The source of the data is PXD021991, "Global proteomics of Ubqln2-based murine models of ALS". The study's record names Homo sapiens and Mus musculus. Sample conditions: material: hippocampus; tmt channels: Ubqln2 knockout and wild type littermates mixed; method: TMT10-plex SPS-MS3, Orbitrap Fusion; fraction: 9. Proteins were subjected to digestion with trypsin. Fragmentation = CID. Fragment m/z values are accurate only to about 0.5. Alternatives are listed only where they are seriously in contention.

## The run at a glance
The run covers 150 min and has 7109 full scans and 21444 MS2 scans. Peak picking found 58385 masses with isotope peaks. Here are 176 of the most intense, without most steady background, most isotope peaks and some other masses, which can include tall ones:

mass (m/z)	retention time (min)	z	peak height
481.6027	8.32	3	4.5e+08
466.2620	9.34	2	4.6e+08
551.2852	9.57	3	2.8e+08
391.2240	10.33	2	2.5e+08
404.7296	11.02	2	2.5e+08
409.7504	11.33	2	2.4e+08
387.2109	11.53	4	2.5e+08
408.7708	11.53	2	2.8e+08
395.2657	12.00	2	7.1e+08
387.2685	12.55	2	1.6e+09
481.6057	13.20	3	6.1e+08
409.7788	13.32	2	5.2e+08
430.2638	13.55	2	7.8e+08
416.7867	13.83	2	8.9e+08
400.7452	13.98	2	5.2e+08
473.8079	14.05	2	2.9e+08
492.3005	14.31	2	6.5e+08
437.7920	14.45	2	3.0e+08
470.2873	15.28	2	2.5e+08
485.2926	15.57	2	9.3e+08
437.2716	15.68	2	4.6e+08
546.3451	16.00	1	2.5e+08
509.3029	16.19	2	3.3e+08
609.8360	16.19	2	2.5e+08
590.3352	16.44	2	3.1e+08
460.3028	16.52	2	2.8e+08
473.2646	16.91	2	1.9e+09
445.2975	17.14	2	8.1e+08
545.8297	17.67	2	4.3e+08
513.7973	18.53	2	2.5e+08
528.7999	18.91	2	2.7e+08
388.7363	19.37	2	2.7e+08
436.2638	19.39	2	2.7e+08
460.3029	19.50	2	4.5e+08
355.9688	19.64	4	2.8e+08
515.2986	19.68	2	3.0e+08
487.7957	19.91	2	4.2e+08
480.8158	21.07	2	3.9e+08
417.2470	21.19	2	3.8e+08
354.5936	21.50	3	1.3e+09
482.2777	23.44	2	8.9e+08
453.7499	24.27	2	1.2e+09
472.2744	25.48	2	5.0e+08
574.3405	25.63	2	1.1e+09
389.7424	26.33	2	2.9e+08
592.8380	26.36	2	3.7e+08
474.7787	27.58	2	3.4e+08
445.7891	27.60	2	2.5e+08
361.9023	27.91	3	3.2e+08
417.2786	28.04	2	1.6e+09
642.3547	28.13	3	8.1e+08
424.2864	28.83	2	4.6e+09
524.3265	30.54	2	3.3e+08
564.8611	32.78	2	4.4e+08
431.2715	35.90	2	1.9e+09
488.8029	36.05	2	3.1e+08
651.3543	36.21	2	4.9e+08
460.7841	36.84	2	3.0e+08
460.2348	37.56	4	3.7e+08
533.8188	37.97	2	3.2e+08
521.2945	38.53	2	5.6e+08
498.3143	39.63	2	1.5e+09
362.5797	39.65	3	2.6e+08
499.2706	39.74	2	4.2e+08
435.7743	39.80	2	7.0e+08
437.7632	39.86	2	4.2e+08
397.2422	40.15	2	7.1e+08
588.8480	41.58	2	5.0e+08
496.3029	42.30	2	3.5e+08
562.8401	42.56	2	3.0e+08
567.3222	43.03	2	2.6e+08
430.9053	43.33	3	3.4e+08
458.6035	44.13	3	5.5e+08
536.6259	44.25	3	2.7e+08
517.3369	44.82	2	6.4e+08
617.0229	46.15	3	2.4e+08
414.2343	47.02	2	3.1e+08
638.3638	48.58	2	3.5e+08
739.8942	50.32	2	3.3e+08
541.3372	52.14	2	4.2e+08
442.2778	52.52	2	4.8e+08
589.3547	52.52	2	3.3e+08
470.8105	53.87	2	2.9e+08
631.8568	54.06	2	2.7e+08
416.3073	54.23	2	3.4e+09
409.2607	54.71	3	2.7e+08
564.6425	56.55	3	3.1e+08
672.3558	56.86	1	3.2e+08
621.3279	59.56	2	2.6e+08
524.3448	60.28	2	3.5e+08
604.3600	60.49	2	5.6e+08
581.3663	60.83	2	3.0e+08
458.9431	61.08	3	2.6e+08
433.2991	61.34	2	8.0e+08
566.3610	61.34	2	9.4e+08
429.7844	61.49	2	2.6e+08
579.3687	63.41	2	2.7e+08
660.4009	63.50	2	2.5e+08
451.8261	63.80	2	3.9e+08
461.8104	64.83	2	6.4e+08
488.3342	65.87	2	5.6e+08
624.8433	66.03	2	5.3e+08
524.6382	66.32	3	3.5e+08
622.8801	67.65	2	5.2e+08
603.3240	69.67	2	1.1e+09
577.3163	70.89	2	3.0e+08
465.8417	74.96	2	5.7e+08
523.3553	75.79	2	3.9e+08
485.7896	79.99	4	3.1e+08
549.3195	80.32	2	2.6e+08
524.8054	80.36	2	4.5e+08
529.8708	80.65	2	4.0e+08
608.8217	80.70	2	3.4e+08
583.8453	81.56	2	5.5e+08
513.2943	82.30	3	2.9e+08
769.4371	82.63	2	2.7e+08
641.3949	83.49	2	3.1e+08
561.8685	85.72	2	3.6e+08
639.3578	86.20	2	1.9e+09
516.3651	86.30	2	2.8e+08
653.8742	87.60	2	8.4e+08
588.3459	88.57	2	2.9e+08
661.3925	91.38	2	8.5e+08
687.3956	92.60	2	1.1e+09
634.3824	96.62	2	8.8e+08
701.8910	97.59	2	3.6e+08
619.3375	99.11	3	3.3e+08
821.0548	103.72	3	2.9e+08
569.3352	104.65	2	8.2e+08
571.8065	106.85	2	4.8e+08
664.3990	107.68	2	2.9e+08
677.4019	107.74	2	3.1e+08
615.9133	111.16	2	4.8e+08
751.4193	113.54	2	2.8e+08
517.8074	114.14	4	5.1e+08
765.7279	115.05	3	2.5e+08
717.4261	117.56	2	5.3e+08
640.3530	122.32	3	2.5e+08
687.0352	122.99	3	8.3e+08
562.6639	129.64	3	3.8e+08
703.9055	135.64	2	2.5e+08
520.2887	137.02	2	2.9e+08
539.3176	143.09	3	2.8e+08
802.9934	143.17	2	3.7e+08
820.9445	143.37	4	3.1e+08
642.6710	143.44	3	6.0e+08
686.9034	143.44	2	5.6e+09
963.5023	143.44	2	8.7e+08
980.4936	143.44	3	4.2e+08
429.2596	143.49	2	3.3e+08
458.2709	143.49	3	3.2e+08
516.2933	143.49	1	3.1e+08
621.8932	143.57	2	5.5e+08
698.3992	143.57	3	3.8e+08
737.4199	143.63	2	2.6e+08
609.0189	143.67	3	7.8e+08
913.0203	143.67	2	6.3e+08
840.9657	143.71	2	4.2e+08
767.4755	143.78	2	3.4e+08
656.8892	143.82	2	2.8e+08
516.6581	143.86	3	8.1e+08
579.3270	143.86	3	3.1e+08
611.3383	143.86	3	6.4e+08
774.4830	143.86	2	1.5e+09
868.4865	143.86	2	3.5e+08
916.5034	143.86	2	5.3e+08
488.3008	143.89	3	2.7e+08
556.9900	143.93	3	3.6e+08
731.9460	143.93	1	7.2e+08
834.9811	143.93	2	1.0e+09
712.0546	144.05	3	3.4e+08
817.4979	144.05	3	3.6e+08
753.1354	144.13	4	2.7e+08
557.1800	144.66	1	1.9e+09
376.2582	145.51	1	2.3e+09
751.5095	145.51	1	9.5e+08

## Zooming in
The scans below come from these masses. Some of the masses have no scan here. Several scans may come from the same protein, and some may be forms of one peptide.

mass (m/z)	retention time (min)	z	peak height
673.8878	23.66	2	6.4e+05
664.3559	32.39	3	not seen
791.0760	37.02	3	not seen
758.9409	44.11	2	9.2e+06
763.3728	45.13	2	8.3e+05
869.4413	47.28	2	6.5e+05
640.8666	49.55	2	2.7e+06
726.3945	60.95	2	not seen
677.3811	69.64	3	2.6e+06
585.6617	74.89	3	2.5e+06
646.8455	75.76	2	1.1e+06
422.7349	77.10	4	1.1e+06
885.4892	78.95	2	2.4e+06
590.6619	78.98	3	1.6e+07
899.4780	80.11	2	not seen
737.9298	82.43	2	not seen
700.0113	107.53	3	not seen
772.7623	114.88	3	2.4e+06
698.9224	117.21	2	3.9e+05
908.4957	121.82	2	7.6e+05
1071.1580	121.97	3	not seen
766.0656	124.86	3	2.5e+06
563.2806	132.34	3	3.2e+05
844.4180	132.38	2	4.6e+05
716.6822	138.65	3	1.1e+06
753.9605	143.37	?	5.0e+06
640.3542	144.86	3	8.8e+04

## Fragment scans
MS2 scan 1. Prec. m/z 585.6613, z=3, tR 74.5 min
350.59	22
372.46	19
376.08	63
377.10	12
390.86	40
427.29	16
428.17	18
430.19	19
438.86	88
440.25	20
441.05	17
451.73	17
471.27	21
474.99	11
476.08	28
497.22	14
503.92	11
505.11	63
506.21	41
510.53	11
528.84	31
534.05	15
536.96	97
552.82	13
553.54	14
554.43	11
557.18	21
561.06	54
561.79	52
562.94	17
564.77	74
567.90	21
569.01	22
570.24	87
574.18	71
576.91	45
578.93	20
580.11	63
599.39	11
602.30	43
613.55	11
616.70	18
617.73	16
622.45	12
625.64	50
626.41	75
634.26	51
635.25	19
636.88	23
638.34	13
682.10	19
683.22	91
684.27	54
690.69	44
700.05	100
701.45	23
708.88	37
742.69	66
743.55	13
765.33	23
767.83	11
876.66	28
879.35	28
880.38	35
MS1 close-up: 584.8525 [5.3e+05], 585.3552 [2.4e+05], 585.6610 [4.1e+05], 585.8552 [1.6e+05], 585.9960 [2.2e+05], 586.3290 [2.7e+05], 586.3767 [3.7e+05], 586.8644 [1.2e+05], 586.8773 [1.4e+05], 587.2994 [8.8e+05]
Match: [TMT6plex]-GAPDLPVNQEEK[TMT6plex] (0.99)
Marked peaks: {"376.08": "y1", "377.10": "y1 isotope", "390.86": "b6(2+)", "440.25": "b7(2+)", "497.22": "b8(2+)", "505.11": "y2", "536.96": "y7(2+)", "561.06": "b9(2+)", "570.24": "b4", "625.64": "b10(2+)", "634.26": "y3", "635.25": "y3 isotope", "683.22": "b5", "879.35": "b7"}

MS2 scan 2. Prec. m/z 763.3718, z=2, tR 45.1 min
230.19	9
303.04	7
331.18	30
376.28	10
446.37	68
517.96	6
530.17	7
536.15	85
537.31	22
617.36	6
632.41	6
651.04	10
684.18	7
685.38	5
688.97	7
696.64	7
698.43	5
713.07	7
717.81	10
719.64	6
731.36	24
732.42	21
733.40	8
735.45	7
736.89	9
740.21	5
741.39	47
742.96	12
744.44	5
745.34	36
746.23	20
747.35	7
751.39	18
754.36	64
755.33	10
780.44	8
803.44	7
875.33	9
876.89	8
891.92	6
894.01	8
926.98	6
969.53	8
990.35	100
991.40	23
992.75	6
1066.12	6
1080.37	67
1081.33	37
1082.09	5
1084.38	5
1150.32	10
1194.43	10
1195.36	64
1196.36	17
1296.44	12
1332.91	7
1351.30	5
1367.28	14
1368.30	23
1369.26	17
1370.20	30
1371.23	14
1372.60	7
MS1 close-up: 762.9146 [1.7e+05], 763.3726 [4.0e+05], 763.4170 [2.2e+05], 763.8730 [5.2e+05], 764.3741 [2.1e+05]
Match: [TMT6plex]-TDWNEDC[Carbamidomethyl]K[TMT6plex] (0.99)
Marked peaks: {"303.04": "a1", "331.18": "b1", "376.28": "y1", "536.15": "y2", "537.31": "y2 isotope", "754.36": "prec-H2O(2+)", "780.44": "y4", "875.33": "b5", "990.35": "b6", "991.40": "b6 isotope", "1080.37": "y6", "1081.33": "y6 isotope", "1150.32": "b7", "1195.36": "y7", "1196.36": "y7 isotope"}

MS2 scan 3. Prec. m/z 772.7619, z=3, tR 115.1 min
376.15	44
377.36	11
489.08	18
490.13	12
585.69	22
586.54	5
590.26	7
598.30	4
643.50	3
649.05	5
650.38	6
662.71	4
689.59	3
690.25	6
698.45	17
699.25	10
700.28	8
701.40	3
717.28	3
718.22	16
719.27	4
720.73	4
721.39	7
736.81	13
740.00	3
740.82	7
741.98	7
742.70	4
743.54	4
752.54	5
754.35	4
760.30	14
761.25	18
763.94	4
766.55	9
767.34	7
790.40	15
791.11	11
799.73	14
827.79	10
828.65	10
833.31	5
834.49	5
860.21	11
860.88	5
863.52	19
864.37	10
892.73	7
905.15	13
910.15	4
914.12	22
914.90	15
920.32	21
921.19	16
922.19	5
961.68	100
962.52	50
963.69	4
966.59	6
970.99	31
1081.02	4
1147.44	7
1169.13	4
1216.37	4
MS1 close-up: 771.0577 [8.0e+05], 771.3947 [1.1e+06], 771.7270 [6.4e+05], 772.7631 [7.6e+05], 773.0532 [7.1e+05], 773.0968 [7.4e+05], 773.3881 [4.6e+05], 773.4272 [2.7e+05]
Match: [TMT6plex]-STC[Carbamidomethyl]APSSPPTPATLGATIK[TMT6plex] selected as M+1 (0.90)
Marked peaks: {"376.15": "y1", "489.08": "y2", "590.26": "y3", "649.05": "b4", "698.45": "y12(2+)", "718.22": "y5", "719.27": "y5 isotope", "741.98": "y13(2+)", "742.70": "b13(2+)", "766.55": "prec-H2O(3+)", "790.40": "b14-H2O(2+)", "799.73": "b14(2+)", "827.79": "b15(2+)", "833.31": "b6", "863.52": "b16(2+)", "914.12": "b17(2+)", "920.32": "b7", "961.68": "b18-H2O(2+)", "970.99": "b18(2+)"}

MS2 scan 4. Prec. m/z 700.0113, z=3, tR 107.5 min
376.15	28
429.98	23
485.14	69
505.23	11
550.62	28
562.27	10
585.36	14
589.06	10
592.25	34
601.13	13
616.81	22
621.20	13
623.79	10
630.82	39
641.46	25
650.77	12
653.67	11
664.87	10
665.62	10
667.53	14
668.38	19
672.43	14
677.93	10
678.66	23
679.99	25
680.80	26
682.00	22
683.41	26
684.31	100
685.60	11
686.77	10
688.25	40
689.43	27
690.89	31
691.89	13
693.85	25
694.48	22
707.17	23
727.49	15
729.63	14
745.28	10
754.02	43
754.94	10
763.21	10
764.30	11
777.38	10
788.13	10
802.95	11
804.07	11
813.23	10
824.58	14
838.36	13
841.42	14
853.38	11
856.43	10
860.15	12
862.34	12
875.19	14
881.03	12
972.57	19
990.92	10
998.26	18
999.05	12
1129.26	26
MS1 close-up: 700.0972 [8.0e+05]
Match: [TMT6plex]-LVFDHQMC[Carbamidomethyl]MDSEK[TMT6plex] (0.99)
Marked peaks: {"376.15": "y1", "485.14": "b6(2+)", "505.23": "y2", "550.62": "b7(2+)", "592.25": "y3", "630.82": "b8(2+)", "693.85": "prec-H2O(3+)", "707.17": "y4", "754.02": "b10(2+)", "838.36": "y5", "998.26": "y6", "1129.26": "y7"}

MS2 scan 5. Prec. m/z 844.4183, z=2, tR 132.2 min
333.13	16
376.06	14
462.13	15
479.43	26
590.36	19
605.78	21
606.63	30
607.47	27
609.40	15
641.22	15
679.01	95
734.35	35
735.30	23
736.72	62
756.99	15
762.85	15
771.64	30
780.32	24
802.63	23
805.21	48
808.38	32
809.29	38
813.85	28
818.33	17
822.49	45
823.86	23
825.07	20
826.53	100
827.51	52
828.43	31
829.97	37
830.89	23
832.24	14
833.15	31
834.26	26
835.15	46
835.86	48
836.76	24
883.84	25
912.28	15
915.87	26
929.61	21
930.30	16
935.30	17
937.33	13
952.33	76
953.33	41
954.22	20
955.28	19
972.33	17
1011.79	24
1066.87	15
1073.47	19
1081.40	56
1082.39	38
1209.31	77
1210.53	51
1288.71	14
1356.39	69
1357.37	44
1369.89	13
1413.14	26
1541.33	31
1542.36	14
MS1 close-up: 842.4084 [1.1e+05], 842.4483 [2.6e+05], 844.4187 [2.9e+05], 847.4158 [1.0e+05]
Match: [TMT6plex]-AGTFQAFEQFGQQ (0.99)
Marked peaks: {"462.13": "y4-NH3", "734.35": "b5", "805.21": "b6", "835.15": "prec-H2O(2+)", "935.30": "b7-NH3", "937.33": "y8-NH3", "952.33": "b7", "953.33": "b7 isotope", "1081.40": "b8", "1209.31": "b9", "1356.39": "b10", "1357.37": "b10 isotope"}

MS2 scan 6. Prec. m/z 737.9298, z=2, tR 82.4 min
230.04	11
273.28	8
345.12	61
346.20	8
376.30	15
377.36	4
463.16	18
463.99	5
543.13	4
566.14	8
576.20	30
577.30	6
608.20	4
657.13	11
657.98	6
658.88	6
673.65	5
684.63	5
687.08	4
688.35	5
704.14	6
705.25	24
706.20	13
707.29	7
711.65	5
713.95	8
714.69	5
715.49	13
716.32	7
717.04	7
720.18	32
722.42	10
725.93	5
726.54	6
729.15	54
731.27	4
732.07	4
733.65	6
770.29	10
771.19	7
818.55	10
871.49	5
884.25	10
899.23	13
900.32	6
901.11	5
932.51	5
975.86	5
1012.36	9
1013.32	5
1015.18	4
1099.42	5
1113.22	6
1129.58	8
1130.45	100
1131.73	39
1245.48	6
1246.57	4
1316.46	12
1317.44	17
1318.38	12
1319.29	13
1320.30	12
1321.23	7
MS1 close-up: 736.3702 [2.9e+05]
Match: [TMT6plex]-DPTNIQ[Deamidated]LSK[TMT6plex] (0.98)
Marked peaks: {"345.12": "b1", "376.30": "y1", "377.36": "y1 isotope", "463.16": "y2", "463.99": "y2 isotope", "543.13": "b3", "576.20": "y3", "577.30": "y3 isotope", "657.13": "b4", "705.25": "y4", "706.20": "y4 isotope", "729.15": "prec-H2O(2+)", "770.29": "b5", "818.55": "y5", "899.23": "b6", "900.32": "b6 isotope", "932.51": "y6", "1012.36": "b7", "1013.32": "b7 isotope", "1099.42": "b8", "1130.45": "y8"}

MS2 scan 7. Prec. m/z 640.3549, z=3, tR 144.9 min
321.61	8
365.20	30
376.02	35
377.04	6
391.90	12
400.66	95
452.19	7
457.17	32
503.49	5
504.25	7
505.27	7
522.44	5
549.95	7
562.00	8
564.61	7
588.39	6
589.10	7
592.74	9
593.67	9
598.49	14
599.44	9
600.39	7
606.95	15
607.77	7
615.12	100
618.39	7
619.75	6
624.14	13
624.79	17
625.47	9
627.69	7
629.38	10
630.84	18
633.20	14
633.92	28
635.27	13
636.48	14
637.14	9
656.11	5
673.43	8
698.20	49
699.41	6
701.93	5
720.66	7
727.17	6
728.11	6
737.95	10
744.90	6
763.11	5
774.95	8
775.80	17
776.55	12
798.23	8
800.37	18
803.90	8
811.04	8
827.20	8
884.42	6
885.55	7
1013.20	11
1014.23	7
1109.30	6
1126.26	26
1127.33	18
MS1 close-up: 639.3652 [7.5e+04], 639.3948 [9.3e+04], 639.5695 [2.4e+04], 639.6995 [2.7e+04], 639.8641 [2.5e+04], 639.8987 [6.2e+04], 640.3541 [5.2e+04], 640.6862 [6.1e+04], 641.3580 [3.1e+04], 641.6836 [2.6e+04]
Match: no peptide assigned

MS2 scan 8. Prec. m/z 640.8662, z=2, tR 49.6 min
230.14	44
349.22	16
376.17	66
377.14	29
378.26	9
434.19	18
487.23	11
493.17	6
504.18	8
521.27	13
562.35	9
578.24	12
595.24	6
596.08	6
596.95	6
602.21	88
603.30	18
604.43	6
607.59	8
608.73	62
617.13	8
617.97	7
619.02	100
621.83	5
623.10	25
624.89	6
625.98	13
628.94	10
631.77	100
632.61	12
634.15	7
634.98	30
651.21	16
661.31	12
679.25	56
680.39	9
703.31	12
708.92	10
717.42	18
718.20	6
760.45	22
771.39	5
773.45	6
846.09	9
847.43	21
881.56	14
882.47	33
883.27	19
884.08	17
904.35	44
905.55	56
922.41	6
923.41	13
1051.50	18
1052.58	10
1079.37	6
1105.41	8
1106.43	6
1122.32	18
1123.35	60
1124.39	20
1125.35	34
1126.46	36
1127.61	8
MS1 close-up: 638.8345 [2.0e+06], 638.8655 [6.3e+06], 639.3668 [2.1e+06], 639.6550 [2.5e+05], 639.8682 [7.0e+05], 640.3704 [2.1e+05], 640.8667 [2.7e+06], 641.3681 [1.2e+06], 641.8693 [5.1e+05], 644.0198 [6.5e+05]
Match: [TMT6plex]-FGSGTPEK[TMT6plex] (0.99)
Marked peaks: {"349.22": "a1", "376.17": "y1", "377.14": "b1", "378.26": "b1 isotope", "434.19": "b2", "487.23": "y2-H2O", "493.17": "a3", "504.18": "b3-NH3", "521.27": "b3", "578.24": "b4", "602.21": "y3", "603.30": "y3 isotope", "631.77": "prec-H2O(2+)", "661.31": "b5-H2O", "679.25": "b5", "680.39": "b5 isotope", "703.31": "y4", "760.45": "y5", "847.43": "y6", "904.35": "y7"}

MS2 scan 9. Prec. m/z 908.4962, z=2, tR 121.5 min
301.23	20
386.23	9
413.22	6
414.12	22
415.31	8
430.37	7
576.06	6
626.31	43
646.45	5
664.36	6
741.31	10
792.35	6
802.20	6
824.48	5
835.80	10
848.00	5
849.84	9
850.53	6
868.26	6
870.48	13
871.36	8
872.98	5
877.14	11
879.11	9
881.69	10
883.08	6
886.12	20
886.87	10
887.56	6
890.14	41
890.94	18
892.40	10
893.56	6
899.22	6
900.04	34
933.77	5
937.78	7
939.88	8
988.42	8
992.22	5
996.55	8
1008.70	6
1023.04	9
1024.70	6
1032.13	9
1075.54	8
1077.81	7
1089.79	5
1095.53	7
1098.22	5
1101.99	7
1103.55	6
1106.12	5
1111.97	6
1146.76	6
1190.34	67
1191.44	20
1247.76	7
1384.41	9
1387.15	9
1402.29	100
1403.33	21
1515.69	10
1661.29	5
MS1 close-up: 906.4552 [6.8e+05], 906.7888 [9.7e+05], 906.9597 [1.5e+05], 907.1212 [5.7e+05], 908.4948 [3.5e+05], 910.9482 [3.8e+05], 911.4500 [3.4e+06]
Match: [TMT6plex]-AIPN[Deamidated]GFGTSPLTPSAR (0.55)
Marked peaks: {"301.23": "b1", "386.23": "a2", "413.22": "y4-NH3", "414.12": "b2", "415.31": "b2 isotope", "430.37": "y4", "626.31": "b4", "741.31": "y7", "870.48": "b7-NH3", "871.36": "b7-NH3 isotope", "887.56": "b7", "988.42": "b8", "1075.54": "b9", "1190.34": "y12", "1191.44": "y12 isotope", "1402.29": "y14", "1403.33": "y14 isotope", "1515.69": "y15"}

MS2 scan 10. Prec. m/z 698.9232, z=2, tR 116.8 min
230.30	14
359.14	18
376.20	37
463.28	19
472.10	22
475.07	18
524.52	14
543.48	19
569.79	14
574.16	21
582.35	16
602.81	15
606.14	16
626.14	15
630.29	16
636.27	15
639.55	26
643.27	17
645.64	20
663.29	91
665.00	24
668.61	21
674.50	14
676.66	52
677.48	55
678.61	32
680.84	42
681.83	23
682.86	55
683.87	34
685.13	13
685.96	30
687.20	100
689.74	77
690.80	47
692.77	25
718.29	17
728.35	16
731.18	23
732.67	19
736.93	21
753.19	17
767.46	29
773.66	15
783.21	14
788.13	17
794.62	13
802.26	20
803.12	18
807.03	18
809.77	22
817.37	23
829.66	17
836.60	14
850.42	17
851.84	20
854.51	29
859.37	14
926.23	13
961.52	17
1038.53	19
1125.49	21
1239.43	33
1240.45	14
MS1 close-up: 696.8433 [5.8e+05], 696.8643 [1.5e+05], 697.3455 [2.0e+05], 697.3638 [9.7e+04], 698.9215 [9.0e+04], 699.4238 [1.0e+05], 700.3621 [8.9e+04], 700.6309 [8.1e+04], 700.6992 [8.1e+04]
Match: [TMT6plex]-ELASPLALTPR (0.90)
Marked peaks: {"359.14": "b1", "463.28": "y9(2+)", "472.10": "b2", "543.48": "b3", "630.29": "b4", "689.74": "prec-H2O(2+)", "767.46": "y7", "854.51": "y8", "1038.53": "y10", "1125.49": "b9"}

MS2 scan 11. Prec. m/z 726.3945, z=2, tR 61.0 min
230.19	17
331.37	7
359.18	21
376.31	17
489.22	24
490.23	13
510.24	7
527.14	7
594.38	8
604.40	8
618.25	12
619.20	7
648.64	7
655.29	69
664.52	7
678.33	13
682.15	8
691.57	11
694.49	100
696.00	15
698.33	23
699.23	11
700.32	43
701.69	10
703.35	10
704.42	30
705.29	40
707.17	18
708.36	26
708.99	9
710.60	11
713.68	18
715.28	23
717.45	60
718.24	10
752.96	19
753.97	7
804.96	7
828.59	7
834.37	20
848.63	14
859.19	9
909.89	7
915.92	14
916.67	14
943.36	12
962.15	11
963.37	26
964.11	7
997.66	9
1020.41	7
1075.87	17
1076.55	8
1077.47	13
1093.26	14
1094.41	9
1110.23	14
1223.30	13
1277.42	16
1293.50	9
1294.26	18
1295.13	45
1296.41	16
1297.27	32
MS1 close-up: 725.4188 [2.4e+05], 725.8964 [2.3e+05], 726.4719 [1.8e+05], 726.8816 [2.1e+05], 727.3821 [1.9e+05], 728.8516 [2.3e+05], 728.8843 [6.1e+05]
Match: [TMT6plex]-EMNTEELK[TMT6plex] (0.99)
Marked peaks: {"331.37": "a1", "359.18": "b1", "376.31": "y1", "489.22": "y2", "490.23": "b2", "604.40": "b3", "618.25": "y3", "705.29": "b4", "717.45": "prec-H2O(2+)", "834.37": "b5", "963.37": "b6"}

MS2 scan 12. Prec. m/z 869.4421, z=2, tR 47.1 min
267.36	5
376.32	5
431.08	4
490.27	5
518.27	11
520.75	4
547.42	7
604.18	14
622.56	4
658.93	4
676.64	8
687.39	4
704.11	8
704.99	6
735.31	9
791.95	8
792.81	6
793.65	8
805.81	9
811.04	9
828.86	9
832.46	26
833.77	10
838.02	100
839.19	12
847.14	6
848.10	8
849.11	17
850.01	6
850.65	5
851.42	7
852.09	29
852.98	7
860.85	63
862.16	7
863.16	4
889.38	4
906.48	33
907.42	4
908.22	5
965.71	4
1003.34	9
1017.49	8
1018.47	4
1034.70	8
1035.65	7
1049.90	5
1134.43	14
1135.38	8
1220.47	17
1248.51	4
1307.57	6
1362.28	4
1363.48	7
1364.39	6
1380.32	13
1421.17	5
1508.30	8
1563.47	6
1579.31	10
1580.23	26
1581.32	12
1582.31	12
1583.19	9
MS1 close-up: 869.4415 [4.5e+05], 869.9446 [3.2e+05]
Match: [TMT6plex]-SNSWQGNMGGNK[TMT6plex] (0.99)
Marked peaks: {"376.32": "y1", "431.08": "b2", "518.27": "b3", "547.42": "y3", "604.18": "y4", "687.39": "b4-NH3", "704.11": "b4", "735.31": "y5", "832.46": "b5", "849.11": "y6", "850.01": "y6 isotope", "906.48": "y7", "907.42": "y7 isotope", "1003.34": "b7", "1017.49": "y8-NH3", "1018.47": "y8-NH3 isotope", "1134.43": "b8", "1135.38": "b8 isotope", "1220.47": "y9", "1248.51": "b10", "1307.57": "y10"}

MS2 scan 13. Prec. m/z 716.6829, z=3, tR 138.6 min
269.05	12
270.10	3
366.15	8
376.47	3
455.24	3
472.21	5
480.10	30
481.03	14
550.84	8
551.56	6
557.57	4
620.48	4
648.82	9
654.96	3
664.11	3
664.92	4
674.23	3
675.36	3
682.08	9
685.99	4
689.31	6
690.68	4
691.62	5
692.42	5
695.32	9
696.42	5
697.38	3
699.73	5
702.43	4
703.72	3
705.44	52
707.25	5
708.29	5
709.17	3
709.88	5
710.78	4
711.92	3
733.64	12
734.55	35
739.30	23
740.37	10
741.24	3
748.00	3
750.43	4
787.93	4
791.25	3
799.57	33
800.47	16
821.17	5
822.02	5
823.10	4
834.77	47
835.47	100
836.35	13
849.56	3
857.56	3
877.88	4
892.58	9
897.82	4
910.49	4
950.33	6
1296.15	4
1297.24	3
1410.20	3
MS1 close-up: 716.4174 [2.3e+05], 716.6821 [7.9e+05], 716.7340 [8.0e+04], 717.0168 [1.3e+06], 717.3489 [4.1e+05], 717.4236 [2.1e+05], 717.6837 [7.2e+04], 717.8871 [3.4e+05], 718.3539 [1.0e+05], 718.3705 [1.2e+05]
Match: [TMT6plex]-DTYVIEC[Carbamidomethyl]EGIGMANPHL (0.99)
Marked peaks: {"269.05": "y2", "366.15": "y3", "455.24": "y9(2+)", "480.10": "y4", "648.82": "b9(2+)", "682.08": "y6", "705.44": "b10(2+)", "708.29": "b4", "733.64": "b11(2+)", "739.30": "y7", "740.37": "y7 isotope", "799.57": "b12(2+)", "834.77": "b13(2+)", "950.33": "b6"}

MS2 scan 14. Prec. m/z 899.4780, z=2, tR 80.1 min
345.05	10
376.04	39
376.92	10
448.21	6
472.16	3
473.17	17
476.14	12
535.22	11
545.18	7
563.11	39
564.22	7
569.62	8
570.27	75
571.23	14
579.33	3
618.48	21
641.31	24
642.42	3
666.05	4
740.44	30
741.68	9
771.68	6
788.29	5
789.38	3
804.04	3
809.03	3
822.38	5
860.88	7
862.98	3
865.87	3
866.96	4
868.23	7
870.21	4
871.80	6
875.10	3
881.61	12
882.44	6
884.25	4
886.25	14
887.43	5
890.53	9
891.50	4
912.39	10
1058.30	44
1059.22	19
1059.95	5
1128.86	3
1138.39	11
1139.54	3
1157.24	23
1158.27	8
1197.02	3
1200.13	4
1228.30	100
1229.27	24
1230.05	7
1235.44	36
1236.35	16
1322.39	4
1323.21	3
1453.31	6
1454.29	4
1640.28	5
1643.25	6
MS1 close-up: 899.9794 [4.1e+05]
Match: [TMT6plex]-DMSPPEGDVAPPK[TMT6plex] (0.99)
Marked peaks: {"345.05": "b1", "376.04": "y1", "376.92": "y1 isotope", "473.17": "y2", "476.14": "b2", "535.22": "a3", "545.18": "b3-H2O", "563.11": "b3", "564.22": "b3 isotope", "569.62": "y9(2+)", "570.27": "y3", "571.23": "y3 isotope", "618.48": "y10(2+)", "641.31": "y4", "642.42": "y4 isotope", "740.44": "y5", "868.23": "b6-H2O", "886.25": "b6", "887.43": "b6 isotope", "890.53": "prec-H2O(2+)", "912.39": "y7", "1058.30": "b8", "1059.22": "b8 isotope", "1138.39": "y9", "1139.54": "y9 isotope", "1157.24": "b9", "1158.27": "b9 isotope", "1228.30": "b10", "1229.27": "b10 isotope", "1235.44": "y10", "1236.35": "y10 isotope"}

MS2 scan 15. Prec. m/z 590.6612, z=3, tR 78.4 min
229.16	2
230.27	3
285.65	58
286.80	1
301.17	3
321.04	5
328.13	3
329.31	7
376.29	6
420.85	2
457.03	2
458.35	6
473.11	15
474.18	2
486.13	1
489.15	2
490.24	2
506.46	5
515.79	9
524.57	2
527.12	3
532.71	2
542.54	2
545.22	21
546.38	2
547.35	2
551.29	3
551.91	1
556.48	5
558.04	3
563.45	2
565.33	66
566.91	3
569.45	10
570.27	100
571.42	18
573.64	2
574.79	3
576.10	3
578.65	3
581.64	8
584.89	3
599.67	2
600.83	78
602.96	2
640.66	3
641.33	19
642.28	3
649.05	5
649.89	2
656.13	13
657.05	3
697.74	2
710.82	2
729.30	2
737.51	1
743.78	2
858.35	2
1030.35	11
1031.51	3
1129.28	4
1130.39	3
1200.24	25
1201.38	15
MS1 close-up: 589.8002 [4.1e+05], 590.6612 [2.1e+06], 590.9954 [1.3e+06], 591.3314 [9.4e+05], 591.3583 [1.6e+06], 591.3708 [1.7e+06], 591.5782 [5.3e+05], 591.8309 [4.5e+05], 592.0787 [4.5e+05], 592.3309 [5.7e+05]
Match: [TMT6plex]-DLSPSEGDVAPPK[TMT6plex] (0.99)
Marked peaks: {"285.65": "y3(2+)", "376.29": "y1", "473.11": "y2", "474.18": "y2 isotope", "515.79": "b8(2+)", "527.12": "b3-H2O", "545.22": "b3", "546.38": "b3 isotope", "570.27": "y3", "571.42": "y3 isotope", "600.83": "b10(2+)", "641.33": "y4", "697.74": "b12(2+)", "858.35": "b6", "1030.35": "b8", "1031.51": "b8 isotope", "1129.28": "b9", "1130.39": "b9 isotope", "1200.24": "b10", "1201.38": "b10 isotope"}

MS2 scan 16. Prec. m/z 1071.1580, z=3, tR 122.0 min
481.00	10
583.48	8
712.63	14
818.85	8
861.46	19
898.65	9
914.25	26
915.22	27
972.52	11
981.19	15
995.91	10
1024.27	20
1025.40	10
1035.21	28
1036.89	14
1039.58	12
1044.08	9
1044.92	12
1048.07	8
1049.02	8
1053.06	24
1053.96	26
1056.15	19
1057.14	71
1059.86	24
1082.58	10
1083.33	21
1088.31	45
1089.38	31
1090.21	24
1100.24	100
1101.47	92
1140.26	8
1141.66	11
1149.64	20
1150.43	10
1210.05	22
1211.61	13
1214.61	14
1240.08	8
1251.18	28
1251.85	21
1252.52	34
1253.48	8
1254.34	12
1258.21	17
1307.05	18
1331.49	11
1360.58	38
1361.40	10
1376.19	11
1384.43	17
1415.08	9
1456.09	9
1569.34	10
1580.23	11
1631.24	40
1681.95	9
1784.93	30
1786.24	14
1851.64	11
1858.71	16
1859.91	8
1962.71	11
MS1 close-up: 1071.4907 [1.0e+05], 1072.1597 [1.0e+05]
Match: [TMT6plex]-GGAPAETTWPGEGAGGDGYYPSGGAWAEASR (0.90)
Marked peaks: {"914.25": "b8", "915.22": "y19(2+)", "981.19": "b19(2+)", "1056.15": "y22(2+)", "1088.31": "y11", "1089.38": "y11 isotope", "1100.24": "b9", "1149.64": "y23(2+)", "1211.61": "b24(2+)", "1251.18": "y12", "1254.34": "b11"}

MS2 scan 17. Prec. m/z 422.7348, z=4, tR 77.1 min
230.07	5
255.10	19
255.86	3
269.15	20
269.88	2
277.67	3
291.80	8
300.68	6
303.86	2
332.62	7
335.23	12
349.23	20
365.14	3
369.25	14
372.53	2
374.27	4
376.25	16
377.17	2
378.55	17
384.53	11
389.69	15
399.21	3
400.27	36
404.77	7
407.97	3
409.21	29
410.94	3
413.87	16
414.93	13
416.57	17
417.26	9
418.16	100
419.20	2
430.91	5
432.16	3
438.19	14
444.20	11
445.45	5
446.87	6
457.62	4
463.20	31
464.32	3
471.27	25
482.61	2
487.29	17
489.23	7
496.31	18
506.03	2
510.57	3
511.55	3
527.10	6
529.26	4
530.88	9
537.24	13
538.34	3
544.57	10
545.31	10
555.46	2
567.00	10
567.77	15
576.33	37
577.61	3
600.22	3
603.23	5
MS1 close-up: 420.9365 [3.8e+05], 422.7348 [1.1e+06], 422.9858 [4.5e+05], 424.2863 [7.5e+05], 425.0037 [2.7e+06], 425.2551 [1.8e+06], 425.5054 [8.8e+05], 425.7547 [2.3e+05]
Match: [TMT6plex]-IGHC[Carbamidomethyl]MLFHSK[TMT6plex] (0.99)
Marked peaks: {"269.15": "b3(2+)", "349.23": "b4(2+)", "376.25": "y1", "377.17": "y1 isotope", "400.27": "b2", "418.16": "prec-H2O(4+)", "463.20": "y2", "464.32": "y2 isotope", "471.27": "b6(2+)", "496.31": "y6(2+)", "537.24": "b3", "538.34": "b3 isotope", "576.33": "y7(2+)", "600.22": "y3"}

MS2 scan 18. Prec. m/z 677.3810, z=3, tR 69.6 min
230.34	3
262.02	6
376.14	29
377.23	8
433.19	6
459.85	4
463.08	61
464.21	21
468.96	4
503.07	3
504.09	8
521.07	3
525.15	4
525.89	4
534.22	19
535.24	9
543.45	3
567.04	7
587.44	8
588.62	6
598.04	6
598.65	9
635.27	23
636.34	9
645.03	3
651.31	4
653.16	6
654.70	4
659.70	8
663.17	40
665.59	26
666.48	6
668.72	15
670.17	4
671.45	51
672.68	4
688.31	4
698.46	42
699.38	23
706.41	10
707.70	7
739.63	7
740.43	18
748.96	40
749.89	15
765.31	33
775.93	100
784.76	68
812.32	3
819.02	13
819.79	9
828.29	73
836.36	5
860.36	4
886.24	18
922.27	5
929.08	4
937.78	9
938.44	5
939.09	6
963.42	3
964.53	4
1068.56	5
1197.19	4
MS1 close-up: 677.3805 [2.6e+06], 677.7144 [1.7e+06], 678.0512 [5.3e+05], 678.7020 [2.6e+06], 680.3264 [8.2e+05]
Match: [TMT6plex]-LHSAQTSIQEATASK[TMT6plex] (0.99)
Marked peaks: {"376.14": "y1", "377.23": "y1 isotope", "463.08": "y2", "464.21": "y2 isotope", "534.22": "y3", "535.24": "y3 isotope", "598.65": "b9(2+)", "635.27": "y4", "636.34": "y4 isotope", "663.17": "b10(2+)", "671.45": "prec-H2O(3+)", "698.46": "b11(2+)", "706.41": "y5", "748.96": "b12(2+)", "775.93": "y13(2+)", "784.76": "b13(2+)", "819.02": "b14-H2O(2+)", "828.29": "b14(2+)", "963.42": "y7"}

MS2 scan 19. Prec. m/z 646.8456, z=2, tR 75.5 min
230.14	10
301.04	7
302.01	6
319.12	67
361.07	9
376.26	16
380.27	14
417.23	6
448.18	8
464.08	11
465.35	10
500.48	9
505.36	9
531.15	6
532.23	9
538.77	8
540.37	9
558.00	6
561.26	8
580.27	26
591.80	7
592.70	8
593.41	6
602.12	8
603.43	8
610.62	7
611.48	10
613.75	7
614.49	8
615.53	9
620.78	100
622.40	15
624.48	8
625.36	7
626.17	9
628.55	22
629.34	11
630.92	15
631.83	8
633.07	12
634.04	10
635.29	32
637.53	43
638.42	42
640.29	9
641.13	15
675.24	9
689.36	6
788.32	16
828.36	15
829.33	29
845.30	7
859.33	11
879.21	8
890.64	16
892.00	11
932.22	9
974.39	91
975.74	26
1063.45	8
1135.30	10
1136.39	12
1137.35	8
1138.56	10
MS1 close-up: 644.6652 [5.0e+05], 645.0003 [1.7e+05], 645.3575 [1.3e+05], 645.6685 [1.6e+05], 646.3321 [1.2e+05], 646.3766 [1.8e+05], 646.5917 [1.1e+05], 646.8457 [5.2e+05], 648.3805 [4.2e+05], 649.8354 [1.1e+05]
Match: [TMT6plex]-MSLNIADGSR (0.99)
Marked peaks: {"301.04": "y3-H2O", "319.12": "y3", "361.07": "b1", "417.23": "y4-NH3", "448.18": "b2", "505.36": "y5", "561.26": "b3", "637.53": "prec-H2O(2+)", "675.24": "b4", "788.32": "b5", "828.36": "y8-NH3", "845.30": "y8", "859.33": "b6", "932.22": "y9", "974.39": "b7"}

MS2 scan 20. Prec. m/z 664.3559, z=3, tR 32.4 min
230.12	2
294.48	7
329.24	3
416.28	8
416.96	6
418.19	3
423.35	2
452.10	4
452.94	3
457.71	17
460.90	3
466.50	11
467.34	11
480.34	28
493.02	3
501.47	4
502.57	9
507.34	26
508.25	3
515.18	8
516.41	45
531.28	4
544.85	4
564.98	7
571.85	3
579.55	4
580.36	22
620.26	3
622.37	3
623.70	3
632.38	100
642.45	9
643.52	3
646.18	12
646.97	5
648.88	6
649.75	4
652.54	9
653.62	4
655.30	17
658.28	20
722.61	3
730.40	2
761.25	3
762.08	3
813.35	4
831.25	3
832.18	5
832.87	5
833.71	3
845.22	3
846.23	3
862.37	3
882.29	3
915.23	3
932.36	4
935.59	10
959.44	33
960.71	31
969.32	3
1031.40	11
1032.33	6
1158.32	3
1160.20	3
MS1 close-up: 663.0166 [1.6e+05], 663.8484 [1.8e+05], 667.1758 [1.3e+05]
Match: [TMT6plex]-RSDSAVSVPTTQANATR selected as M+1 (0.99)
Marked peaks: {"480.34": "y9(2+)", "507.34": "b8-H2O(2+)", "515.18": "y5-NH3", "516.41": "b8(2+)", "642.45": "y6-H2O", "643.52": "y6-H2O isotope", "761.25": "y7", "862.37": "y8", "932.36": "b7", "959.44": "y9", "1031.40": "b8", "1032.33": "b8 isotope"}

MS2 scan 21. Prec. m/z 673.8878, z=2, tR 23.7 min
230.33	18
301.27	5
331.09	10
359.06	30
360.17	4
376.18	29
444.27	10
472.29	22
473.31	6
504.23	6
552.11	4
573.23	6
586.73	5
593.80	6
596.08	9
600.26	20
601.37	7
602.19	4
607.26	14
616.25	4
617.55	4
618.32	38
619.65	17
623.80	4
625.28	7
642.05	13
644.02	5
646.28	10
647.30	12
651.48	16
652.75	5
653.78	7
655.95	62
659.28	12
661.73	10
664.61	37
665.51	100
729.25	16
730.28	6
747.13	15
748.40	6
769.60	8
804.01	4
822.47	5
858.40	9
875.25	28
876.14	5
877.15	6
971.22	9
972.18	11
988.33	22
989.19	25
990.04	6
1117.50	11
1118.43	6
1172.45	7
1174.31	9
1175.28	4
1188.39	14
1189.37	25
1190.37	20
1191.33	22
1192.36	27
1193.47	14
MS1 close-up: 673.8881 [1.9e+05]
Match: [TMT6plex]-EIQENQK[TMT6plex] (0.90); [TMT6plex]-ELQQENK[TMT6plex] (0.05)
Marked peaks for the first candidate: {"331.09": "a1", "359.06": "b1", "360.17": "b1 isotope", "376.18": "y1", "444.27": "a2", "472.29": "b2", "473.31": "b2 isotope", "504.23": "y2", "600.26": "b3", "601.37": "b3 isotope", "618.32": "y3", "664.61": "prec-H2O(2+)", "729.25": "b4", "747.13": "y4", "858.40": "y5-NH3", "875.25": "y5", "876.14": "y5 isotope", "971.22": "b6", "988.33": "y6"}

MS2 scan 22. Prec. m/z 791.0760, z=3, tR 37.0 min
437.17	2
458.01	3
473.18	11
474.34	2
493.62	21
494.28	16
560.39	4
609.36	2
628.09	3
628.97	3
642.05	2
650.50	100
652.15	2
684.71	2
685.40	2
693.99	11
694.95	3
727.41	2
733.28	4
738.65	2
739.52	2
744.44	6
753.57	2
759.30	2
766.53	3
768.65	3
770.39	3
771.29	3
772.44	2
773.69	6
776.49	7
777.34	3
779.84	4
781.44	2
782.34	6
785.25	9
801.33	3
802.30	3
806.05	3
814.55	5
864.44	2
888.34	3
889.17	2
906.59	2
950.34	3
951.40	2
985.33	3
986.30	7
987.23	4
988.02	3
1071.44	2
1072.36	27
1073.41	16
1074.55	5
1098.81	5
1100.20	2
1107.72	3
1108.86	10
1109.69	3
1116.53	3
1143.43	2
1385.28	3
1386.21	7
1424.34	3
Match: [TMT6plex]-TASRPEDTPDSPSGPSSPK[TMT6plex] (0.90)
Marked peaks: {"473.18": "y2", "474.34": "y2 isotope", "493.62": "b7(2+) or y8(2+)", "560.39": "y3", "650.50": "b10(2+)", "693.99": "b11(2+)", "744.44": "y5", "785.25": "prec-H2O(3+)", "801.33": "y6", "814.55": "b14(2+)", "888.34": "y7", "889.17": "y7 isotope", "986.30": "b7", "987.23": "b7 isotope", "1072.36": "y9", "1073.41": "y9 isotope"}

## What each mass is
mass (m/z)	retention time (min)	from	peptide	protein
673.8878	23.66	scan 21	[TMT6plex]-EIQENQK[TMT6plex]	Uggt2
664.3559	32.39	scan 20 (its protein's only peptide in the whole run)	[TMT6plex]-RSDSAVSVPTTQANATR selected as M+1	Apc2 (rests on one peptide)
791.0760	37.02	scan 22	[TMT6plex]-TASRPEDTPDSPSGPSSPK[TMT6plex]	Carmil1
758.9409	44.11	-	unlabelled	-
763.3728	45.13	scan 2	[TMT6plex]-TDWNEDC[Carbamidomethyl]K[TMT6plex]	Garem1
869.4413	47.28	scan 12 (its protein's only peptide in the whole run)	[TMT6plex]-SNSWQGNMGGNK[TMT6plex]	Adam22 (rests on one peptide)
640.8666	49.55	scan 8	[TMT6plex]-FGSGTPEK[TMT6plex]	Carmil1
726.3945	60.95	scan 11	[TMT6plex]-EMNTEELK[TMT6plex]	Uggt2
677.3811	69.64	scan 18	[TMT6plex]-LHSAQTSIQEATASK[TMT6plex]	Nup210
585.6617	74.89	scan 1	[TMT6plex]-GAPDLPVNQEEK[TMT6plex]	Cracdl
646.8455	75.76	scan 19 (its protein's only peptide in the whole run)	[TMT6plex]-MSLNIADGSR	Amfr (rests on one peptide)
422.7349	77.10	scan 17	[TMT6plex]-IGHC[Carbamidomethyl]MLFHSK[TMT6plex]	Mkln1
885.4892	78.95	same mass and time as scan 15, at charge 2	[TMT6plex]-DLSPSEGDVAPPK[TMT6plex]	Cracdl
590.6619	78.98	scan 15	[TMT6plex]-DLSPSEGDVAPPK[TMT6plex]	Cracdl
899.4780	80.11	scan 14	[TMT6plex]-DMSPPEGDVAPPK[TMT6plex]	Cracdl
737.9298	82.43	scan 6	[TMT6plex]-DPTNIQ[Deamidated]LSK[TMT6plex]	a variant or close relative of Sptan1
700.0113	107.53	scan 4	[TMT6plex]-LVFDHQMC[Carbamidomethyl]MDSEK[TMT6plex]	Mkln1
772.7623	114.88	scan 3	[TMT6plex]-STC[Carbamidomethyl]APSSPPTPATLGATIK[TMT6plex] selected as M+1	Garem1
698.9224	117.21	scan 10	[TMT6plex]-ELASPLALTPR	Nup210
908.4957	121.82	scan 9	[TMT6plex]-AIPN[Deamidated]GFGTSPLTPSAR (uncertain)	Ndel1, if the peptide is right
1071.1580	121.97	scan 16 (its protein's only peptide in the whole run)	[TMT6plex]-GGAPAETTWPGEGAGGDGYYPSGGAWAEASR	Bag4 (rests on one peptide)
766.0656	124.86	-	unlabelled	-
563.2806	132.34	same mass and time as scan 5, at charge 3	[TMT6plex]-AGTFQAFEQFGQQ	Sptan1
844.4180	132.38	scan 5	[TMT6plex]-AGTFQAFEQFGQQ	Sptan1
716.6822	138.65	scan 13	[TMT6plex]-DTYVIEC[Carbamidomethyl]EGIGMANPHL	RtcA
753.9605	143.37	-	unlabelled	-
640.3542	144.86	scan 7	unlabelled	-

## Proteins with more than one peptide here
- Scans 1, 14 and 15: 3 peptides of Capping protein inhibiting regulator of actin like (Cracdl, E9Q3M9). These scans cover residues 505-517, 610-622 and 1049-1060 of its 1175 residues.
- Scans 2 and 3: 2 peptides of GRB2-associated and regulator of MAPK protein (Garem1, Q3UFT3). These scans cover residues 348-355 and 487-505 of its 876 residues.
- Scans 4 and 17: 2 peptides of Muskelin (Mkln1, O89050). These scans cover residues 386-398 and 457-466 of its 735 residues.
- Scans 5 and 6: 2 peptides of Spectrin alpha chain, non-erythrocytic 1 (Sptan1, P16546) or of its close relatives.
- Scans 8 and 22: 2 peptides of F-actin-uncapping protein LRRC16A (Carmil1, Q6EDY6). These scans cover residues 1225-1232 and 1279-1297 of its 1374 residues.
- Scans 10 and 18: 2 peptides of Nuclear pore membrane glycoprotein 210 (Nup210, Q9QY81). These scans cover residues 1562-1576 and 1836-1846 of its 1886 residues.
- Scans 11 and 21: 2 peptides of UDP-glucose:glycoprotein glucosyltransferase 1 (Uggt2, E9Q4X2). These scans cover residues 349-355 and 622-629 of its 1504 residues.